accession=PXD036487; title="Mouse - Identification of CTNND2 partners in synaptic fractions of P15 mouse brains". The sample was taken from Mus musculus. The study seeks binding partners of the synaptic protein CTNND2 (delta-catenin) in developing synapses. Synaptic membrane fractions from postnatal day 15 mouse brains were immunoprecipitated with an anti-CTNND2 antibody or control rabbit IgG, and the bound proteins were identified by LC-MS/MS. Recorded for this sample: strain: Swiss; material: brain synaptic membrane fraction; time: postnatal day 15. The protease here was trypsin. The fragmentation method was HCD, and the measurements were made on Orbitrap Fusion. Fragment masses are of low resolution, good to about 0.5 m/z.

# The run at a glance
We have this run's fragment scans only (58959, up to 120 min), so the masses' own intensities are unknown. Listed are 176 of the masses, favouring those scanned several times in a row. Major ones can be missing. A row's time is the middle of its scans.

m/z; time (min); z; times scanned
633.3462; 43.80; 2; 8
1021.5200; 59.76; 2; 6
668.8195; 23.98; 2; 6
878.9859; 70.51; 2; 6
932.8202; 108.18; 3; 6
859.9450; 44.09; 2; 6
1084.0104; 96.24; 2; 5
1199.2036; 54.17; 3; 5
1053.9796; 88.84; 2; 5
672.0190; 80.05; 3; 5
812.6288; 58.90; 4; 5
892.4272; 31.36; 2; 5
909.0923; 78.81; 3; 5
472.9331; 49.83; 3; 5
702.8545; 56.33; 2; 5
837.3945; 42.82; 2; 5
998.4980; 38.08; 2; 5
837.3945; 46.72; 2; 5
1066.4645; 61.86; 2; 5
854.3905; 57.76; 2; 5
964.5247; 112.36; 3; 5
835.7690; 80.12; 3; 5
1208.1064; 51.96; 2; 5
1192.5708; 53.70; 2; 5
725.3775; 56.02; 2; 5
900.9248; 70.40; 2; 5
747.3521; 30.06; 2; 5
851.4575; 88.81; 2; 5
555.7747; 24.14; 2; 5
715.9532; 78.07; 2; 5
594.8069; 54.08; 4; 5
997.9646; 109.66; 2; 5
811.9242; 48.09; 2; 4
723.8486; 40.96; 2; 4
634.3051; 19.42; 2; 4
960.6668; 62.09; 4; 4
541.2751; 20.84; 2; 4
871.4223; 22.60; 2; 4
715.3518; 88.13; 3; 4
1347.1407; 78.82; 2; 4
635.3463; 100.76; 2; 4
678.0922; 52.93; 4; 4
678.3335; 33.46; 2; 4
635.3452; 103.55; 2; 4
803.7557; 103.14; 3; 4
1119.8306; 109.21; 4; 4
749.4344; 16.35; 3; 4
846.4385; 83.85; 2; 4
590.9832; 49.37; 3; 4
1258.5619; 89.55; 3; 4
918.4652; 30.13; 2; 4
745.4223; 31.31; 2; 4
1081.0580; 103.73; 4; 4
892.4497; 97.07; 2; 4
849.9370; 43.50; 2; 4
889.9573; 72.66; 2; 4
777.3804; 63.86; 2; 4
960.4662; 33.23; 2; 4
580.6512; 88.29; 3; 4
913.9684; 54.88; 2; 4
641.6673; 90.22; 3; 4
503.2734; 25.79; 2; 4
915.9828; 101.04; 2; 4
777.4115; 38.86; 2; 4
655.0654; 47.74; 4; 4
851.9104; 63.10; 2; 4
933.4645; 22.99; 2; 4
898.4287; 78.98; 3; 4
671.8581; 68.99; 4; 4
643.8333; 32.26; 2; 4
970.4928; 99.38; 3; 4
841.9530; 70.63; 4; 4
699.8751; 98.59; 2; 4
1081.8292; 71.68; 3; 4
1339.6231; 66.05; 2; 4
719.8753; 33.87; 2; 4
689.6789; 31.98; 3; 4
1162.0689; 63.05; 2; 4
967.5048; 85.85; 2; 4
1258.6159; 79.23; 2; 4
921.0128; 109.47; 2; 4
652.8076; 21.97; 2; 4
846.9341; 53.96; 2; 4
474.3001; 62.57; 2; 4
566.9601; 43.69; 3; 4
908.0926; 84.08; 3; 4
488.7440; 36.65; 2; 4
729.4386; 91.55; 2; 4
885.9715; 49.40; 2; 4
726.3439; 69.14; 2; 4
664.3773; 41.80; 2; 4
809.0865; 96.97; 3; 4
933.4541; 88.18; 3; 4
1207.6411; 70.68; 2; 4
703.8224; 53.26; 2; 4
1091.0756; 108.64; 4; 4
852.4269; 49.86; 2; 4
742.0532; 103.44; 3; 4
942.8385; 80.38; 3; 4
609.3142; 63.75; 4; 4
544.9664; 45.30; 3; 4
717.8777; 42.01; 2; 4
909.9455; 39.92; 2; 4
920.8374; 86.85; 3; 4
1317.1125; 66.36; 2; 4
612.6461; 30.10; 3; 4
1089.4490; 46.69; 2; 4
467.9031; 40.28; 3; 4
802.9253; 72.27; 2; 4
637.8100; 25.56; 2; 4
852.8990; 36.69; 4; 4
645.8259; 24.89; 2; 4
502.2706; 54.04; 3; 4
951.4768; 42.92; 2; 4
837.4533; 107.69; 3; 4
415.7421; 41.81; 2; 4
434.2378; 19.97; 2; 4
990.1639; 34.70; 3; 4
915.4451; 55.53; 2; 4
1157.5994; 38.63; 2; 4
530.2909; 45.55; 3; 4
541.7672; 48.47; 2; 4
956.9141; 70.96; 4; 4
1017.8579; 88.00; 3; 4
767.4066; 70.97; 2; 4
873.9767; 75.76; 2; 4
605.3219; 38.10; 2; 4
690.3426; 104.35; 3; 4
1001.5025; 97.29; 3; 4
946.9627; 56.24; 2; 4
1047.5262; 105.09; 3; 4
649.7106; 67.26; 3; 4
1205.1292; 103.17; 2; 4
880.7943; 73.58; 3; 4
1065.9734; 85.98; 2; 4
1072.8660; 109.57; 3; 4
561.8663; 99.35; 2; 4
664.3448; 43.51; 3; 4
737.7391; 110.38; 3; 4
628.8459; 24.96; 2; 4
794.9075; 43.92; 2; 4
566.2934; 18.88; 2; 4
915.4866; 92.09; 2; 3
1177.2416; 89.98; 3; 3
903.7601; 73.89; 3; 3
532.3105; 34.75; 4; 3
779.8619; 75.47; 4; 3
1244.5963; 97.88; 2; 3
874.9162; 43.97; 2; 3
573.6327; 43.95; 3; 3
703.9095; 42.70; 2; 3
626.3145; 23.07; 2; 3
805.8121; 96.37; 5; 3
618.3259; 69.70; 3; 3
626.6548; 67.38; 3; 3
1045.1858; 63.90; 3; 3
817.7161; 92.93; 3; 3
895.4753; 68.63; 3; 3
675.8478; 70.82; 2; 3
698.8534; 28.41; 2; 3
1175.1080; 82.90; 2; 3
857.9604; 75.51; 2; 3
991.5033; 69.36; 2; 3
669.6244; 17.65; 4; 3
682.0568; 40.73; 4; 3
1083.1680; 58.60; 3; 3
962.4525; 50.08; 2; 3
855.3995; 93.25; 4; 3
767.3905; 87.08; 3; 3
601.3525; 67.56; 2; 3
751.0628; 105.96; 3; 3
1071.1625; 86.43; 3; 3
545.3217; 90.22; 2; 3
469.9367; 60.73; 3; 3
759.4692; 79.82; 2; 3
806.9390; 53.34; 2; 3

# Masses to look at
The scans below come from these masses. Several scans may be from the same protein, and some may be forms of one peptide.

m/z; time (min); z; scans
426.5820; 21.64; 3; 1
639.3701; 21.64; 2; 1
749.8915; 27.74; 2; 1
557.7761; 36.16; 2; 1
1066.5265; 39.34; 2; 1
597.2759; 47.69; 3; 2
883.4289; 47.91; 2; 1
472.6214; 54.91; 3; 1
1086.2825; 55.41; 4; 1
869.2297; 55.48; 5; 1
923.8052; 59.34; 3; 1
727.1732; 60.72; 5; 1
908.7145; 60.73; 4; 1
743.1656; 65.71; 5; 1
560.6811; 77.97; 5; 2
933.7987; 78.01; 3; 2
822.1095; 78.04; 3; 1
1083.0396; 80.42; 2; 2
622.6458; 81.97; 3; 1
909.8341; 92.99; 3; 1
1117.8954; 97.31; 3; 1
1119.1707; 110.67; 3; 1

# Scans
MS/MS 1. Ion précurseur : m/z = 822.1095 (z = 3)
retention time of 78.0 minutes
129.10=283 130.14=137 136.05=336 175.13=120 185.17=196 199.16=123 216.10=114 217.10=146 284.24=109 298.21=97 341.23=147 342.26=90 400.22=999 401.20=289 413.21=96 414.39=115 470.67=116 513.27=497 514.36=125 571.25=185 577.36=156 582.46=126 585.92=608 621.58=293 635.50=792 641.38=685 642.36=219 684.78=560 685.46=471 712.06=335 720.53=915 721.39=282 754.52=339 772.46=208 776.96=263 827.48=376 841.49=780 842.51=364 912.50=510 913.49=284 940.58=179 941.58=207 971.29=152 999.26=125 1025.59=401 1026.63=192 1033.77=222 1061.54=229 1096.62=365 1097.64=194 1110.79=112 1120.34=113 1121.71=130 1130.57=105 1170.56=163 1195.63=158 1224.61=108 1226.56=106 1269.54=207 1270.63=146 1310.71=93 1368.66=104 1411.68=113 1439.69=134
Assigned peaks:
ion	m/z
y1	175.13
b2-NH3	199.16
b2	216.10
y4	400.22
y4 13C	401.20
y5	513.27
y5 13C	514.36
b11²⁺	585.92
b12²⁺	635.50
y6	641.38
y6 13C	642.36
b13²⁺	684.78
b14²⁺	720.53
y7	754.52
b15²⁺	776.96
y8	841.49
y8 13C	842.51
y9	912.50
y9 13C	913.49
y10	1025.59
y10 13C	1026.63
y11	1096.62
y11 13C	1097.64
b11	1170.56
y12	1195.63
b12	1269.54
b12 13C	1270.63
b13	1368.66
b14	1439.69
Match: NTETSRPSPEAVVALASLQLPAGR (firm, 99%)
From: Cullin-9 (Cul9, Q80TT8)

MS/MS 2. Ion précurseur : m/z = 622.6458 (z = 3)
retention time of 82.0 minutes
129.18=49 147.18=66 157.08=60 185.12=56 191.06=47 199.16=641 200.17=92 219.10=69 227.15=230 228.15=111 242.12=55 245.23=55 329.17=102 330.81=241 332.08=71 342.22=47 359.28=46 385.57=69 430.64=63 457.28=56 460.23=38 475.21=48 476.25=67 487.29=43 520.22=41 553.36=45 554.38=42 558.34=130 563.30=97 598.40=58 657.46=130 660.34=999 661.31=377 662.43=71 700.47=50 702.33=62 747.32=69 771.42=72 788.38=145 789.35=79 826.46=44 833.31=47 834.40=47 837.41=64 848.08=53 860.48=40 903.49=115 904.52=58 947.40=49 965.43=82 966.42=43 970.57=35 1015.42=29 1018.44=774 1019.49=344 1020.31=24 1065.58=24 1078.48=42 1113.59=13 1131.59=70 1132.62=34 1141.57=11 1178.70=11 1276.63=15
Assigned peaks:
ion	m/z
y1-H2O	157.08
a2	191.06
b2	219.10
y3	329.17
y6²⁺	330.81
y4	476.25
y5	563.30
y6	660.34
y6 13C	661.31
y13²⁺	702.33
y7-NH3	771.42
y7	788.38
y7 13C	789.35
b16-H2O²⁺	837.41
b9-H2O	947.40
b9	965.43
b9 13C	966.42
y9	1015.42
b10	1078.48
Match: MSPFSSTLNLQPSFPGR (firm, 99%)
From: E3 ubiquitin-protein ligase TRIM9 (Trim9, Q8C7M3)

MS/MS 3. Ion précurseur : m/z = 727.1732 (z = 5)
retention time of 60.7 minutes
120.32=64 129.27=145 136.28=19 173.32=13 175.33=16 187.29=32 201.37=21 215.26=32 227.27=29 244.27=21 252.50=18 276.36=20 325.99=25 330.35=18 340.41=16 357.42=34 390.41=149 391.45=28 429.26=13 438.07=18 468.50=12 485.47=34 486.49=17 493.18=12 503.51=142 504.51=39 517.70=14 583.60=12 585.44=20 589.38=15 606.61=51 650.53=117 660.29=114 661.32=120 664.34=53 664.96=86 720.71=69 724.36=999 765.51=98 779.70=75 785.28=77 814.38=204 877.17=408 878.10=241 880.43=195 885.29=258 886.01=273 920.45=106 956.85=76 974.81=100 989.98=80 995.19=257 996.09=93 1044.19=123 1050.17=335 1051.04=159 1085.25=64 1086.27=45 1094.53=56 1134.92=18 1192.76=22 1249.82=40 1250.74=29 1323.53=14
Assigned peaks:
ion	m/z
imm. F	120.32
b2-NH3	227.27
b2	244.27
y2	276.36
y5²⁺	325.99
b3	357.42
y3	390.41
y3 13C	391.45
y4	503.51
y4 13C	504.51
y5	650.53
y6	765.51
y21³⁺	779.70
y7	880.43
b23³⁺	885.29
y24³⁺	920.45
y25³⁺ or a8	974.81
b26³⁺	995.19
b27³⁺ or y27-H2O³⁺	1044.19
y27³⁺	1050.17
y9	1094.53
Match: KDIKPEYQYMPRPGLRPAPNSVDVDDFINTR (firm, 99%)
From: Cadherin-11 (Cdh11, P55288)

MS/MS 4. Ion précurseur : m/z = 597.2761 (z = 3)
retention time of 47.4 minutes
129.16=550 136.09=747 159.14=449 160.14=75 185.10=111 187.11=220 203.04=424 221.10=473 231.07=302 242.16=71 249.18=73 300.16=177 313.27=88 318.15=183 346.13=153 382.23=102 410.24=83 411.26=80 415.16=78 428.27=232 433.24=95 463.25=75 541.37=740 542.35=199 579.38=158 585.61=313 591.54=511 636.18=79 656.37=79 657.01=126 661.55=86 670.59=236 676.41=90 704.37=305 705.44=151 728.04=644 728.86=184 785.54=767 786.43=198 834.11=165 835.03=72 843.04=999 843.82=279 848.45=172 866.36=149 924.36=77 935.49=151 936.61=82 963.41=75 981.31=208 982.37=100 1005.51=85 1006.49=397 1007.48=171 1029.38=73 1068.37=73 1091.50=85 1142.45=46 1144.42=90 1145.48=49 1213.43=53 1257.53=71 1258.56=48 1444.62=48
Assigned peaks:
ion	m/z
imm. Y	136.09
y2-H2O	203.04
y2	221.10
b2	242.16
b3	313.27
y3-H2O	318.15
b4-H2O	410.24
b4	428.27
b5	541.37
b5 13C	542.35
parent-H2O³⁺	591.54
b12-H2O²⁺	661.55
b12²⁺	670.59
a6	676.41
b6	704.37
b6 13C	705.44
b13²⁺	728.04
b14²⁺	785.54
b15-H2O²⁺	834.11
b15²⁺	843.04
b8	848.45
y8-H2O	924.36
y9	1029.38
y10-H2O	1068.37
b10	1091.50
Match: KLADLYGSKDTFDDDS (firm, 99%)
From: Cadherin-11 (Cdh11, P55288)

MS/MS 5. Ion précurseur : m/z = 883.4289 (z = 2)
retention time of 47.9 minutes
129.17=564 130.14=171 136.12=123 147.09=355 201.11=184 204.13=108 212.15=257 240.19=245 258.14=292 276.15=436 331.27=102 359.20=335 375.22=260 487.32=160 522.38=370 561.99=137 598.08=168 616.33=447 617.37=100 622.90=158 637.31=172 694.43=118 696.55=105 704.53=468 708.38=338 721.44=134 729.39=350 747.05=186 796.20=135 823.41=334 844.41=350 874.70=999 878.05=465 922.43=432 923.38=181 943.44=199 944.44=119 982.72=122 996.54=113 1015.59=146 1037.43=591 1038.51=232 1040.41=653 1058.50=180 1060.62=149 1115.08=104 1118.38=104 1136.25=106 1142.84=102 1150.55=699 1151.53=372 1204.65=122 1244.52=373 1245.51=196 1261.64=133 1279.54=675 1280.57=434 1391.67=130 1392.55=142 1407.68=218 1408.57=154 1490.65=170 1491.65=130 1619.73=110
Assigned peaks:
ion	m/z
y1-H2O	129.17
y1	147.09
b3-H2O	212.15
y2-H2O	258.14
y2	276.15
b4	359.20
y3	375.22
b5	487.32
y4	522.38
b6	616.33
b6 13C	617.37
b12²⁺	622.90
y5	637.31
b13²⁺	696.55
y12²⁺	704.53
y6	708.38
b7	729.39
y7	823.41
b8	844.41
parent-H2O²⁺	874.70
y8	922.43
y8 13C	923.38
b9	943.44
b9 13C	944.44
y9	1037.43
y9 13C	1038.51
b10-H2O	1040.41
b10	1058.50
y10	1150.55
y10 13C	1151.53
b12	1244.52
b12 13C	1245.51
y11-H2O	1261.64
y11	1279.54
y11 13C	1280.57
b13	1391.67
b13 13C	1392.55
y12	1407.68
y12 13C	1408.57
b14	1490.65
b14 13C	1491.65
b15	1619.73
Match: GTAEKELDVDADFVEK (firm, 99%)
From: Nuclear receptor-binding factor 2 (Nrbf2, Q8VCQ3)

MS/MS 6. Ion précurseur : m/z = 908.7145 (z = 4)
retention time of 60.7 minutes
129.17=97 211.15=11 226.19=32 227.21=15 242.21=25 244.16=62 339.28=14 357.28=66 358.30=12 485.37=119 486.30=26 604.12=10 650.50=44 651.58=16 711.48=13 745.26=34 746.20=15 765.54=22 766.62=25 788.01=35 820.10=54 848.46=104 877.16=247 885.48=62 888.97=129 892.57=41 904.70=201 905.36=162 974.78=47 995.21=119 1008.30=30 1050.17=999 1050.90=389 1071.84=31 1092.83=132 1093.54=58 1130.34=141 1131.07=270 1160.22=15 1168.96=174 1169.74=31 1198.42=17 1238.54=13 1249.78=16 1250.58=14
Same neutral mass as scan 3, in a different charge state and at about the same time. Shared peaks include that scan's b2, b3, b23³⁺, b26³⁺, y5, y6 and y27³⁺.
Assigned peaks:
ion	m/z
b2-H2O	226.19
b2	244.16
b3	357.28
b3 13C	358.30
b4	485.37
y5	650.50
y5 13C	651.58
b6	711.48
y6	765.54
b23³⁺	885.48
parent-H2O⁴⁺	904.70
b26³⁺	995.21
y27³⁺	1050.17
y28³⁺	1092.83
y29³⁺	1130.34
y21²⁺ or y30³⁺	1168.96
Match: KDIKPEYQYMPRPGLRPAPNSVDVDDFINTR (good, 90%)
From: Cadherin-11 (Cdh11, P55288)

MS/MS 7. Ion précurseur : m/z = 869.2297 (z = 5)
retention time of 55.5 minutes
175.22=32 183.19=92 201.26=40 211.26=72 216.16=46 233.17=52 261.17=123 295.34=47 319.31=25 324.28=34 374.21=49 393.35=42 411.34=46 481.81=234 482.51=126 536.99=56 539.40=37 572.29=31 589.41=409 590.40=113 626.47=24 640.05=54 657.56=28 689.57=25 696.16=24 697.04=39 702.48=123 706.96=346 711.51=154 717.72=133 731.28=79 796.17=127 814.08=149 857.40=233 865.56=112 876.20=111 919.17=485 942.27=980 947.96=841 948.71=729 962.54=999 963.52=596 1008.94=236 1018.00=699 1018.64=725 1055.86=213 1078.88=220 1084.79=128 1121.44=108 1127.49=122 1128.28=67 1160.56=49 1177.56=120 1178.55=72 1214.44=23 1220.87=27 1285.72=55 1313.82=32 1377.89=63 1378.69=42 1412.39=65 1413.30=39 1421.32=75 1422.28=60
Assigned peaks:
ion	m/z
y1	175.22
b2-NH3	183.19
y5²⁺	295.34
y8²⁺	481.81
y5-NH3	572.29
y5	589.41
y5 13C	590.40
b12²⁺	640.05
y6	702.48
b15²⁺	796.17
b23³⁺	814.08
b24³⁺	857.40
y7	865.56
b25³⁺	876.20
b26³⁺	919.17
b27³⁺	947.96
y8	962.54
y8 13C	963.52
b29³⁺	1018.00
b30³⁺	1055.86
b31³⁺	1084.79
b21²⁺ or b32³⁺	1127.49
y10-NH3	1160.56
y10	1177.56
y10 13C	1178.55
b23²⁺	1220.87
b25²⁺	1313.82
b26²⁺	1377.89
b27²⁺	1421.32
Match: AQQSTERDGAPHLQAPPRPSEDAEGQSPLLSQPYIPSTER as its M+1 isotope (good, 90%)
From: Nuclear receptor-binding factor 2 (Nrbf2, Q8VCQ3)

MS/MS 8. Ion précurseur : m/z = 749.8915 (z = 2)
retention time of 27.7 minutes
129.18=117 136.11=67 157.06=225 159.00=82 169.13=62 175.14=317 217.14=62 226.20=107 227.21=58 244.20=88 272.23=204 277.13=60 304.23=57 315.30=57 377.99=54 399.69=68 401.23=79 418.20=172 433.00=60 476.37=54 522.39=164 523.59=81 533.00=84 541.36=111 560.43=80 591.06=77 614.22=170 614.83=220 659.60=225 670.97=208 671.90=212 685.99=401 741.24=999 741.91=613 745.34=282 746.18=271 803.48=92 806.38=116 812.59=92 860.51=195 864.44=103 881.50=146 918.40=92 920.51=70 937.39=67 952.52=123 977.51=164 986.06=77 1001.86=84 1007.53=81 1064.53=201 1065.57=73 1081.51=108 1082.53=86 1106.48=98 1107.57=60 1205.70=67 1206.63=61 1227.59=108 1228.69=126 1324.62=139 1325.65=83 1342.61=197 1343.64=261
Assigned peaks:
ion	m/z
a1	129.18
y1-H2O	157.06
y1	175.14
b2-NH3	277.13
y2	304.23
y3-NH3	401.23
y3	418.20
b4	522.39
b9²⁺	541.36
y11²⁺	671.90
parent-H2O²⁺	741.24
b7-NH3	864.44
b7	881.50
b8	952.52
y8	977.51
b9-NH3	1064.53
b9-NH3 13C	1065.57
b9	1081.51
b9 13C	1082.53
y9	1106.48
y9 13C	1107.57
y10	1205.70
y10 13C	1206.63
b11	1324.62
y11	1342.61
Match: RHVEFLVAENER (firm, 99%)
From: Nuclear receptor-binding factor 2 (Nrbf2, Q8VCQ3)

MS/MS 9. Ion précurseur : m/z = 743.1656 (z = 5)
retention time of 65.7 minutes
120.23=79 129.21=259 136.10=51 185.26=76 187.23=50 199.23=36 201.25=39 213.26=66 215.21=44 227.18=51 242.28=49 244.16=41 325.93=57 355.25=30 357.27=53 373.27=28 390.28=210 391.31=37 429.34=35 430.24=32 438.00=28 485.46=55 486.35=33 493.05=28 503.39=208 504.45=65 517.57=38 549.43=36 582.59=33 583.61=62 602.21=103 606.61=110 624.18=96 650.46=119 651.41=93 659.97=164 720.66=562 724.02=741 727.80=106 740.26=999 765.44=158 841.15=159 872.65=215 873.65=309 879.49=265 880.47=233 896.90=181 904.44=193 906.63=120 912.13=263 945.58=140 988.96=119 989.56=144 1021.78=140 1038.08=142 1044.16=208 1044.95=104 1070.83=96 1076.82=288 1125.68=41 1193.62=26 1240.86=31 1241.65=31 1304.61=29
Against scan 3, the neutral mass is about 79.96 Da heavier. The peaks in common include that scan's b2, b3, y3, y4, y5, y5²⁺, y6 and y7. Shifted by that mass, divided by the ion's charge: that scan's b26³⁺ to 1021.78, y27³⁺ to 1076.82.
Assigned peaks:
ion	m/z
imm. F	120.23
imm. Y	136.10
b2-NH3	227.18
b2	244.16
y5²⁺	325.93
b3	357.27
y3-NH3	373.27
y3	390.28
y3 13C	391.31
b7²⁺	438.00
b4	485.46
y4	503.39
y4 13C	504.45
b15³⁺	606.61
y5	650.46
parent-H3PO4⁵⁺	724.02
y6	765.44
b22³⁺	873.65
b23-H3PO4³⁺	879.49
y7	880.47
y23³⁺	904.44
b26³⁺	1021.78
y27-H3PO4³⁺ or y26³⁺	1044.16
y27³⁺	1076.82
y10	1193.62
Match: KDIKPEYQYMPRPGLRPAPNS(ph)VDVDDFINTR (fair, 80%)
From: Cadherin-11 (Cdh11, P55288), if the peptide is right

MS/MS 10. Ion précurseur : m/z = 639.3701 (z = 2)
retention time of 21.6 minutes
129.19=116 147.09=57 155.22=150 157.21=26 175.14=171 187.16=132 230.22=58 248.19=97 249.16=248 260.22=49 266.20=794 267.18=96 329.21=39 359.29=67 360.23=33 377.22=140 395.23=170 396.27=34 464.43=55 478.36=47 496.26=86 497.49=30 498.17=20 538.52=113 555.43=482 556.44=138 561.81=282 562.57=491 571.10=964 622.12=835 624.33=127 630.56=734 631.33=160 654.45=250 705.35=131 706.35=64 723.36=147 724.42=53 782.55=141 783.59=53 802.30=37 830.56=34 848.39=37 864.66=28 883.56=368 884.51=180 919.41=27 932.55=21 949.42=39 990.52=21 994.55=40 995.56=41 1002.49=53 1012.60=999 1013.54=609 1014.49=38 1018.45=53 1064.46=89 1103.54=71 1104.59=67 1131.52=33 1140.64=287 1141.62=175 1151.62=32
Assigned peaks:
ion	m/z
y1-H2O	157.21
y1	175.14
b2-H2O	248.19
b2-NH3	249.16
b2	266.20
y3	359.29
b3-H2O	377.22
b3	395.23
b3 13C	396.27
b4-H2O	478.36
b4	496.26
y5	555.43
y5 13C	556.44
y10-H2O²⁺	561.81
y10²⁺	571.10
b5	624.33
parent-H2O²⁺	630.56
y6	654.45
b6-H2O	705.35
b6	723.36
b6 13C	724.42
y7	782.55
y7 13C	783.59
y8	883.56
y8 13C	884.51
b8	919.41
b9	990.52
y9-H2O	994.55
y9-NH3	995.56
y9	1012.60
y9 13C	1013.54
b10	1103.54
y10	1140.64
y10 13C	1141.62
Match: HQETKVPVAIR (firm, 99%)
From: Cadherin-11 (Cdh11, P55288)

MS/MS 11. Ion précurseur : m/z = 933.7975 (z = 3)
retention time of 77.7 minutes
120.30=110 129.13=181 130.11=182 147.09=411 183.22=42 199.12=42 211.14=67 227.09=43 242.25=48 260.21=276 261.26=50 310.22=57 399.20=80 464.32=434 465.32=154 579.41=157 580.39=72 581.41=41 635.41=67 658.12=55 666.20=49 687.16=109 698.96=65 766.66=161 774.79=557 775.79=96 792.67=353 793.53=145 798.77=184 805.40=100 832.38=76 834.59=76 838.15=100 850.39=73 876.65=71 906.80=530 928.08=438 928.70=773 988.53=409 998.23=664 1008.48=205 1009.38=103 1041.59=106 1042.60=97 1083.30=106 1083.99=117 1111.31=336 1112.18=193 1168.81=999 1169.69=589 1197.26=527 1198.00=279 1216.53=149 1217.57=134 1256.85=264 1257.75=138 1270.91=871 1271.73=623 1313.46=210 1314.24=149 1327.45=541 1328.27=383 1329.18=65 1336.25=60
Assigned peaks:
ion	m/z
imm. F	120.30
y1-H2O	129.13
y1-NH3	130.11
y1	147.09
y2-H2O	242.25
y2	260.21
y4	464.32
y4 13C	465.32
y5	579.41
y5 13C	580.39
b5	635.41
b11²⁺	687.16
y19³⁺	774.79
y13²⁺	792.67
b20³⁺	798.77
y7	805.40
y15²⁺	906.80
parent-H2O³⁺	928.08
b8	988.53
b16²⁺	998.23
y18²⁺	1083.30
b18²⁺	1111.31
b19²⁺	1168.81
b20²⁺	1197.26
b10	1216.53
b10 13C	1217.57
b21²⁺	1270.91
b22²⁺	1327.45
Match: YSIDRHTDLDRFFTINPEDGFIK (firm, 99%)
From: Cadherin-11 (Cdh11, P55288)

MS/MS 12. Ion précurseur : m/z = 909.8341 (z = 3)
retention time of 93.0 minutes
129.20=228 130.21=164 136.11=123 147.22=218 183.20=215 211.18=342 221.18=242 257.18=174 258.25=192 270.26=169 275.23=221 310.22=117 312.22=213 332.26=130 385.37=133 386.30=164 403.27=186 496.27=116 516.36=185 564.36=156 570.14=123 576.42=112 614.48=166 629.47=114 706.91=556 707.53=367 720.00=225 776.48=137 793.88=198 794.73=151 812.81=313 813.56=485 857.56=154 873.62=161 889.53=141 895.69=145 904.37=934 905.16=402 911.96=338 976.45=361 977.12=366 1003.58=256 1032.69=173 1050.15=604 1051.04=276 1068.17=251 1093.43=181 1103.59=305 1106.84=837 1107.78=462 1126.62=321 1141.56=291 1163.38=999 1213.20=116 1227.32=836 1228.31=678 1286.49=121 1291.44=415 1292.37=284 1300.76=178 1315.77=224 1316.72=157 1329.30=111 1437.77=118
Assigned peaks:
ion	m/z
a1 or y1-H2O	129.20
y1	147.22
y2-H2O	257.18
b2	270.26
y2	275.23
y3-NH3	386.30
y3	403.27
b4	496.27
y4	516.36
y5	629.47
b12²⁺	706.91
y6	776.48
y13²⁺	793.88
b14²⁺	812.81
y7	889.53
b17²⁺	976.45
b18²⁺	1050.15
y9	1103.59
b19²⁺	1106.84
b10	1141.56
b20²⁺	1163.38
b21²⁺	1227.32
y22²⁺	1286.49
b22²⁺	1291.44
y11	1315.77
y11 13C	1316.72
Match: RLPEVQGVFDRDPDTLLFLLQQK (firm, 99%)
From: Nuclear receptor-binding factor 2 (Nrbf2, Q8VCQ3)

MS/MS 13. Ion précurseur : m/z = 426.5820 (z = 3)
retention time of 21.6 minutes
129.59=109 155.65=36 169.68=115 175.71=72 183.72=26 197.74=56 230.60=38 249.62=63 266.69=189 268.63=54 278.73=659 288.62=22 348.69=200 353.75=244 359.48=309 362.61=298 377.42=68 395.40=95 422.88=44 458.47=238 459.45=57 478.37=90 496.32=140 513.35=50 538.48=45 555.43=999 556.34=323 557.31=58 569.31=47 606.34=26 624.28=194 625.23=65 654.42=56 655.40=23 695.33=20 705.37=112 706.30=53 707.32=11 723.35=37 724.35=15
The same neutral mass as scan 10, at another charge and at about the same time. The peaks in common include that scan's b3, b4, b5, b6, y3, y5 and y6.
Assigned peaks:
ion	m/z
y3	359.48
b6²⁺	362.61
b3	395.40
y4	458.47
y4 13C	459.45
b4-H2O	478.37
b4	496.32
y5	555.43
y5 13C	556.34
b5	624.28
b5 13C	625.23
y6	654.42
y6 13C	655.40
b6-H2O	705.37
b6-H2O 13C	706.30
b6	723.35
b6 13C	724.35
Match: HQETKVPVAIR (firm, 99%)
From: Cadherin-11 (Cdh11, P55288)

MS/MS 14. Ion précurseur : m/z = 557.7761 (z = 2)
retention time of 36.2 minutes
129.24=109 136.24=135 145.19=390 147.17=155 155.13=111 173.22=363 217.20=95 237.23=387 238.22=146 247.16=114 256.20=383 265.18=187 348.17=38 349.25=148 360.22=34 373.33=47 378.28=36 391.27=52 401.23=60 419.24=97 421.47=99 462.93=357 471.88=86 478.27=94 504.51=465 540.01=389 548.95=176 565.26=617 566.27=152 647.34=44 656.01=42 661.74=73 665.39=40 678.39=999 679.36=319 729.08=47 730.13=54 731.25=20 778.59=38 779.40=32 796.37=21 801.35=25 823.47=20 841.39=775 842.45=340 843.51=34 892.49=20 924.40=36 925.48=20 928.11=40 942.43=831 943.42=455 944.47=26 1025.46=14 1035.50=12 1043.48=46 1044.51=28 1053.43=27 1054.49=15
Assigned peaks:
ion	m/z
y1-H2O	129.24
imm. Y	136.24
a2	145.19
y1	147.17
b2-H2O	155.13
b2	173.22
b3-H2O	256.20
y3	349.25
b4-H2O	419.24
y7²⁺	421.47
y8²⁺	471.88
y4	478.27
parent-H2O²⁺	548.95
y5	565.26
y5 13C	566.27
y6	678.39
y6 13C	679.36
y7-H2O	823.47
y7	841.39
y7 13C	842.45
y8-H2O	924.40
y8	942.43
y8 13C	943.42
y9-H2O	1025.46
y9	1043.48
y9 13C	1044.51
Match: ATTYLSEAMK (firm, 99%)
From: Nuclear receptor-binding factor 2 (Nrbf2, Q8VCQ3)

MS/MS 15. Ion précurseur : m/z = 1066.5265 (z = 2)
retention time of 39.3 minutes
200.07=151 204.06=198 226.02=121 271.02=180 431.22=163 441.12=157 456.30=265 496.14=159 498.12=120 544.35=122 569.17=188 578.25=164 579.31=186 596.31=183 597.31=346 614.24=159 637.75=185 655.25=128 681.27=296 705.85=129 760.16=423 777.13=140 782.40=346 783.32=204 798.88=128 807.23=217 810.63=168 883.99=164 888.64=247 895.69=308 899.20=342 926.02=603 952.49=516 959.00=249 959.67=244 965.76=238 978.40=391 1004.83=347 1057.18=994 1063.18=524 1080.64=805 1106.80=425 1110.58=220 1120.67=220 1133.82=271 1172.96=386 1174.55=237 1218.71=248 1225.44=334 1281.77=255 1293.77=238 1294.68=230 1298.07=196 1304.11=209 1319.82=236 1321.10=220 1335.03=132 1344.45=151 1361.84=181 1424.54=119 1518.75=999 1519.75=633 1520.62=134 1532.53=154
Assigned peaks:
ion	m/z
b3	200.07
b4	271.02
y3	431.22
b6	456.30
b7-NH3	496.14
b8-H2O	596.31
b8-NH3	597.31
b8	614.24
y5	681.27
y13²⁺	760.16
y6	782.40
y6 13C	783.32
y14²⁺	810.63
y7	895.69
y8	952.49
parent-H2O²⁺	1057.18
y9	1080.64
y11	1293.77
y11 13C	1294.68
y13	1518.75
y13 13C	1519.75
Match: AGAAANGTPQNVQGITSYQQR (firm, 99%)
From: Neuronal PAS domain-containing protein 3 (Npas3, Q9QZQ0)

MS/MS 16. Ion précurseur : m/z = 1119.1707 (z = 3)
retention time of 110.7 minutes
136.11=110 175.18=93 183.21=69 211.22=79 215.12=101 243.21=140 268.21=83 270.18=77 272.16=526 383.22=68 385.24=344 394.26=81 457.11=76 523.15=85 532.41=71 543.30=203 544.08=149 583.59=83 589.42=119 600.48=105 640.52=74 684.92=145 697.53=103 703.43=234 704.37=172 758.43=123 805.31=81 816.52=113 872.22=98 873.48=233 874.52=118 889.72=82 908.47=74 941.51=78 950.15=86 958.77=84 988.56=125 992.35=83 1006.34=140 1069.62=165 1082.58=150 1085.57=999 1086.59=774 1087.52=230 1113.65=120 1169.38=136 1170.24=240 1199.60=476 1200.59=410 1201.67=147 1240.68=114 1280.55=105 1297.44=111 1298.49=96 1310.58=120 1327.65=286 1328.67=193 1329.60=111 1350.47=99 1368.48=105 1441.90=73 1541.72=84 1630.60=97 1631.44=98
Assigned peaks:
ion	m/z
imm. Y	136.11
y1	175.18
y2	272.16
y3	385.24
b3	394.26
b4	523.15
y4	532.41
y10²⁺	543.30
y5	589.42
y11²⁺	600.48
b13²⁺	684.92
y6	703.43
b14²⁺	758.43
b8-H2O	805.31
y7	816.52
b16²⁺	872.22
y8	873.48
y8 13C	874.52
b18²⁺	958.77
y9	988.56
y10	1085.57
y10 13C	1086.59
y11	1199.60
y11 13C	1200.59
b12	1297.44
b12 13C	1298.49
y12-NH3	1310.58
y12	1327.65
y12 13C	1328.67
b13-H2O	1350.47
b13	1368.48
y14	1541.72
b15	1630.60
b15 13C	1631.44
Match: YDDEGGGEEDTEAFDIATLQNPDGINGFLPR (tentative, 50%); else YDDEGGGEEDTEAFDIATLQNPDGINGFIPR (tentative, 50%)
These differ only by I and L, which have the same mass.
From: Cadherin-11 (Cdh11, P55288) (or a close relative)

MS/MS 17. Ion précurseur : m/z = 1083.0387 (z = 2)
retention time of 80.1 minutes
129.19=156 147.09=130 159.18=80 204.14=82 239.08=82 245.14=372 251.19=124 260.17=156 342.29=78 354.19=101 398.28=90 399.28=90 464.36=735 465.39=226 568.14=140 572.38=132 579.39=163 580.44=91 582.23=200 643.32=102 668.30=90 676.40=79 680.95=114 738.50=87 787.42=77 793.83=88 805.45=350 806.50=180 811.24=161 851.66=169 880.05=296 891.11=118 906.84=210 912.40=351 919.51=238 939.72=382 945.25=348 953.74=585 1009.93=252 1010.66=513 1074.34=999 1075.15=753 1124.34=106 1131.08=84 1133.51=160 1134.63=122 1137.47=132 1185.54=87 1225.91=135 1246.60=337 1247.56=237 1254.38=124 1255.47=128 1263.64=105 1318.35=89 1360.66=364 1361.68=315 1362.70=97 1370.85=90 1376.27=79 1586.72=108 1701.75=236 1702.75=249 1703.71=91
Against scan 11, the neutral mass is about 634.31 Da lighter. Recurring here: scan 11's y1, y2, y4, y5 and y7. Moved by the same mass, divided by the ion's charge: that scan's b8 to 354.19 (b3 here), b10 to 582.23 (b5 here), b16²⁺ to 680.95 (b11²⁺ here), b20²⁺ to 880.05 (b15²⁺ here), b21²⁺ to 953.74 (b16²⁺ here).
Assigned peaks:
ion	m/z
y1-H2O	129.19
y1	147.09
b2	239.08
y2	260.17
b3	354.19
y4	464.36
y4 13C	465.39
y5	579.39
b5	582.23
b11²⁺	680.95
b6	738.50
y7-H2O	787.42
y7	805.45
y7 13C	806.50
b15²⁺	880.05
y8	919.51
b16²⁺	953.74
parent-H2O²⁺	1074.34
b9 or y10	1133.51
b10	1246.60
b10 13C	1247.56
y11-NH3	1263.64
b11	1360.66
b11 13C	1361.68
b13	1586.72
b14	1701.75
b14 13C	1702.75
Match: HTDLDRFFTINPEDGFIK (firm, 99%)
From: Cadherin-11 (Cdh11, P55288)

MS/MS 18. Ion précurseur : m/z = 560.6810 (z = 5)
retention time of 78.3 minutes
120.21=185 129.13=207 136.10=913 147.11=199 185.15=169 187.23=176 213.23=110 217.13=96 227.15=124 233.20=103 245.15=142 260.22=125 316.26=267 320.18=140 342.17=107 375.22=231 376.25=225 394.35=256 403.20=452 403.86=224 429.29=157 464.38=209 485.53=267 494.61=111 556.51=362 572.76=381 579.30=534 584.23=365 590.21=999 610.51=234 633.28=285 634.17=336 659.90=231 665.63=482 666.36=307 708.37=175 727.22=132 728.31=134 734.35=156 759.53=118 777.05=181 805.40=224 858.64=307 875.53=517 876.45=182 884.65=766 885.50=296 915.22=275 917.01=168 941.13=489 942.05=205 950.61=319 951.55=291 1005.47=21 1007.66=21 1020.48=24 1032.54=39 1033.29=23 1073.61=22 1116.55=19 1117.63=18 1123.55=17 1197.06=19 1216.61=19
Same neutral mass as scan 11, at another charge. The peaks in common include scan 11's b10, y1, y2, y4, y5 and y7.
Assigned peaks:
ion	m/z
imm. F	120.21
y1-H2O	129.13
imm. Y	136.10
y1	147.11
y2	260.22
y7²⁺	403.20
y4	464.38
b8²⁺	494.61
b13³⁺	556.51
y5	579.30
b14³⁺	590.21
b16³⁺	665.63
y6	708.37
y7	805.40
b14-H2O²⁺	875.53
b14²⁺	884.65
b15²⁺	941.13
y17-H2O²⁺	1005.47
y9	1032.54
a9	1073.61
b10	1216.61
Match: YSIDRHTDLDRFFTINPEDGFIK (firm, 99%)
From: Cadherin-11 (Cdh11, P55288)

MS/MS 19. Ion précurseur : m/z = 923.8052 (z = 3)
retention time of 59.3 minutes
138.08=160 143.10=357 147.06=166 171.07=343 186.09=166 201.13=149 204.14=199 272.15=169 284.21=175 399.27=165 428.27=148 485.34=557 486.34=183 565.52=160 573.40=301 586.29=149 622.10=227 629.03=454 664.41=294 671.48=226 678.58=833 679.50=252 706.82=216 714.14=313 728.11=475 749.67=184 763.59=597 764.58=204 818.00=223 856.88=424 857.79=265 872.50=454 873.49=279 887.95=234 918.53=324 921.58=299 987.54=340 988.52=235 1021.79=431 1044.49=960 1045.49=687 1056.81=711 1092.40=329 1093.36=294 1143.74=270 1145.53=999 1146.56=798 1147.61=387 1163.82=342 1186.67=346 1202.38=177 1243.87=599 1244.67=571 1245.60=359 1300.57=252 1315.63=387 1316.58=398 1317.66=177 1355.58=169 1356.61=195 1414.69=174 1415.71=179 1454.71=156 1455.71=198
Assigned peaks:
ion	m/z
a2	143.10
y1	147.06
b2	171.07
b3	284.21
b4	399.27
y4	428.27
y5	485.34
y12²⁺	573.40
b12²⁺	629.03
b13²⁺	678.58
b14²⁺	728.11
b15²⁺	763.59
y9	872.50
y9 13C	873.49
y10	987.54
y10 13C	988.52
y11	1044.49
y11 13C	1045.49
y21²⁺	1056.81
y22²⁺	1092.40
y12	1145.53
y12 13C	1146.56
y25²⁺	1243.87
y13	1244.67
y13 13C	1245.60
y26²⁺	1300.57
y14	1315.63
y14 13C	1316.58
b13	1355.58
y27²⁺	1356.61
y15	1414.69
y15 13C	1415.71
b14	1454.71
Match: GIIDSTAGEQRQVVAVTGDGTNDGPALK (firm, 99%)
From: Plasma membrane calcium-transporting ATPase 4 (Atp2b4, Q6Q477)

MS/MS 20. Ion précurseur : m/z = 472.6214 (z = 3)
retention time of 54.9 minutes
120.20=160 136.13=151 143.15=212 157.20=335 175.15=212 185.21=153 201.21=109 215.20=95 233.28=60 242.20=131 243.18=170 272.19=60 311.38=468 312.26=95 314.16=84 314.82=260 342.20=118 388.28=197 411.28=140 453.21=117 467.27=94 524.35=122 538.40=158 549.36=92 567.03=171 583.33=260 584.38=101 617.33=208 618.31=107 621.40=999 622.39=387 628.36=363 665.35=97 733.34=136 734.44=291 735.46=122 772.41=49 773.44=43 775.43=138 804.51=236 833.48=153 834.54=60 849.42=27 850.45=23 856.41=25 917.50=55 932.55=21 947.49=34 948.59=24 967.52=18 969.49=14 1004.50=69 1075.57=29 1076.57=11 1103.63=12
Assigned peaks:
ion	m/z
y1	175.15
b2	242.20
y5²⁺	311.38
a4 or b7²⁺	342.20
y3	411.28
b5-NH3 or y8²⁺	467.27
y4	524.35
b6	583.33
b6 13C	584.38
y5	621.40
y5 13C	622.39
b7-NH3	665.35
y6	734.44
y6 13C	735.46
y7	833.48
y7 13C	834.54
y8	932.55
y10	1103.63
Match: LQAGNVVLPLVHR (firm, 99%)
From: Neuronal PAS domain-containing protein 3 (Npas3, Q9QZQ0)

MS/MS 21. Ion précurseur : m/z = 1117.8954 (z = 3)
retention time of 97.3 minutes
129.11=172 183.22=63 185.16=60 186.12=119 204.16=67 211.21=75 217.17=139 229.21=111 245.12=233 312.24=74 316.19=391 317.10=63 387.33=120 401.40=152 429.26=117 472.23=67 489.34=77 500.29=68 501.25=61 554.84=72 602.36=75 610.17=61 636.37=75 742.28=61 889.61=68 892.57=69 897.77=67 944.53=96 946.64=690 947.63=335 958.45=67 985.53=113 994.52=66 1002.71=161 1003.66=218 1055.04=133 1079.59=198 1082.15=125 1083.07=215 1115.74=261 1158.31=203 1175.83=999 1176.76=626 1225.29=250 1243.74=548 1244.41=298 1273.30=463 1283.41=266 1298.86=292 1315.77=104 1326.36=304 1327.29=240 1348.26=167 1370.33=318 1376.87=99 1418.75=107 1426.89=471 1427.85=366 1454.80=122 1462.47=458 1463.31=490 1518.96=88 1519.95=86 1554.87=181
Assigned peaks:
ion	m/z
y3²⁺	204.16
a2	217.17
b2	245.12
b3	316.19
b4	429.26
a5	472.23
b5	500.29
y9²⁺	554.84
y5	636.37
y15²⁺	897.77
y16²⁺	946.64
b18²⁺	958.45
b10-NH3	985.53
y20²⁺	1175.83
y21²⁺	1225.29
y23²⁺	1326.36
y12-H2O	1418.75
y25²⁺	1426.89
y26²⁺	1462.47
y27²⁺	1518.96
Match: MLAIANSSDVPTFIPSRDSIQPLFDTQMTR (good, 90%)
From: Cullin-9 (Cul9, Q80TT8)

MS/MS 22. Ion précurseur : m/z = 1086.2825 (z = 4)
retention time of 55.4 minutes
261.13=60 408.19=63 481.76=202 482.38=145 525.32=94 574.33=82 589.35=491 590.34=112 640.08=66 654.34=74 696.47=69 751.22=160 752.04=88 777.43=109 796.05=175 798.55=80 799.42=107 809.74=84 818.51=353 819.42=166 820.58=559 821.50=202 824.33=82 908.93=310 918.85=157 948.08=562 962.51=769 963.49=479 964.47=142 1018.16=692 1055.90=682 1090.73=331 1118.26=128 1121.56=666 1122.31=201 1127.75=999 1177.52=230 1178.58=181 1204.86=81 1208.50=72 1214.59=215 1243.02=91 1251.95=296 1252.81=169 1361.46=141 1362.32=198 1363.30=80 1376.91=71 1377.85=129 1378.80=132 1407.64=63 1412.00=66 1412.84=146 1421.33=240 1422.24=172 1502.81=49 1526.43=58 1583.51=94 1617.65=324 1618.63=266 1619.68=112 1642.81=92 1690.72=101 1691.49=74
Assigned peaks:
ion	m/z
y8²⁺	481.76
y5	589.35
y5 13C	590.34
b12²⁺	640.08
b13²⁺	696.47
y13²⁺	751.22
b15²⁺	796.05
b26³⁺	918.85
b27³⁺	948.08
y8	962.51
y8 13C	963.49
b29³⁺	1018.16
b30³⁺	1055.90
y9	1090.73
b21²⁺	1127.75
y10	1177.52
y10 13C	1178.58
b35³⁺	1251.95
b26²⁺	1377.85
y26²⁺	1412.00
b27²⁺	1421.33
b14-NH3	1502.81
b29²⁺	1526.43
b32²⁺	1690.72
Match: AQQSTERDGAPHLQAPPRPSEDAEGQSPLLSQPYIPSTER as its M+1 isotope (tentative, 40%); else AQQSTERDGAPHLQAPPRPSEDAEGQSPLLSQ(deam)PYIPSTER (speculative, 20%); else AQQSTERDGAPHLQAPPRPSEDAEGQ(deam)SPLLSQPYIPSTER (speculative, 10%); else AQ(deam)QSTERDGAPHLQAPPRPSEDAEGQSPLLSQPYIPSTER (speculative, 5%)
From: Nuclear receptor-binding factor 2 (Nrbf2, Q8VCQ3), if the peptide is right

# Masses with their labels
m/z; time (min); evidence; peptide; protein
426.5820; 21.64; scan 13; HQETKVPVAIR; Cdh11
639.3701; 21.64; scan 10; HQETKVPVAIR; Cdh11
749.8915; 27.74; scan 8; RHVEFLVAENER; Nrbf2
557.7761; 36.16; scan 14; ATTYLSEAMK; Nrbf2
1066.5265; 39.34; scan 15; AGAAANGTPQNVQGITSYQQR; Npas3
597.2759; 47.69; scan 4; KLADLYGSKDTFDDDS; Cdh11
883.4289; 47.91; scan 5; GTAEKELDVDADFVEK; Nrbf2
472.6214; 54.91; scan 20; LQAGNVVLPLVHR; Npas3
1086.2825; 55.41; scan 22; AQQSTERDGAPHLQAPPRPSEDAEGQSPLLSQPYIPSTER as its M+1 isotope (only a guess); Nrbf2, if the peptide is right
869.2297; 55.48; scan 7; AQQSTERDGAPHLQAPPRPSEDAEGQSPLLSQPYIPSTER as its M+1 isotope; Nrbf2
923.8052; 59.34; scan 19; GIIDSTAGEQRQVVAVTGDGTNDGPALK; Atp2b4
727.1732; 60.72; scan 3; KDIKPEYQYMPRPGLRPAPNSVDVDDFINTR; Cdh11
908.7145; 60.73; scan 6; KDIKPEYQYMPRPGLRPAPNSVDVDDFINTR; Cdh11
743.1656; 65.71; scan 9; KDIKPEYQYMPRPGLRPAPNS(ph)VDVDDFINTR (uncertain); Cdh11, if the peptide is right
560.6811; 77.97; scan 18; YSIDRHTDLDRFFTINPEDGFIK; Cdh11
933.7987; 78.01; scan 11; YSIDRHTDLDRFFTINPEDGFIK; Cdh11
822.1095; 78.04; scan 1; NTETSRPSPEAVVALASLQLPAGR; Cul9
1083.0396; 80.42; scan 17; HTDLDRFFTINPEDGFIK; Cdh11
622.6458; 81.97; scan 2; MSPFSSTLNLQPSFPGR; Trim9
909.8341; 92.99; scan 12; RLPEVQGVFDRDPDTLLFLLQQK; Nrbf2
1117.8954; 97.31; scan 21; MLAIANSSDVPTFIPSRDSIQPLFDTQMTR; Cul9
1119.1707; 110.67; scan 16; YDDEGGGEEDTEAFDIATLQNPDGINGFLPR (I or L uncertain); Cdh11 (or a close relative)

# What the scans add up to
- Scans 1 and 21: 2 peptides of Cullin-9 (Cul9, Q80TT8). These scans cover residues 802-831 and 1976-1999 of its 2530 residues.
- Scans 3, 4, 6, 10, 11, 13, 16, 17 and 18: 6 peptides of Cadherin-11 (Cdh11, P55288). These scans cover residues 419-441, 467-477, 663-724 and 781-796 of its 796 residues. 1 of the peptides could also come from a close relative. Scan 9 may belong here too.
- Scans 5, 7, 8, 12 and 14: 5 peptides of Nuclear receptor-binding factor 2 (Nrbf2, Q8VCQ3). These scans cover residues 37-46, 86-148, 180-191 and 209-224 of its 287 residues. Scan 22 may belong here too.
- Scans 15 and 20: 2 peptides of Neuronal PAS domain-containing protein 3 (Npas3, Q9QZQ0). These scans cover residues 4-24 and 788-800 of its 925 residues.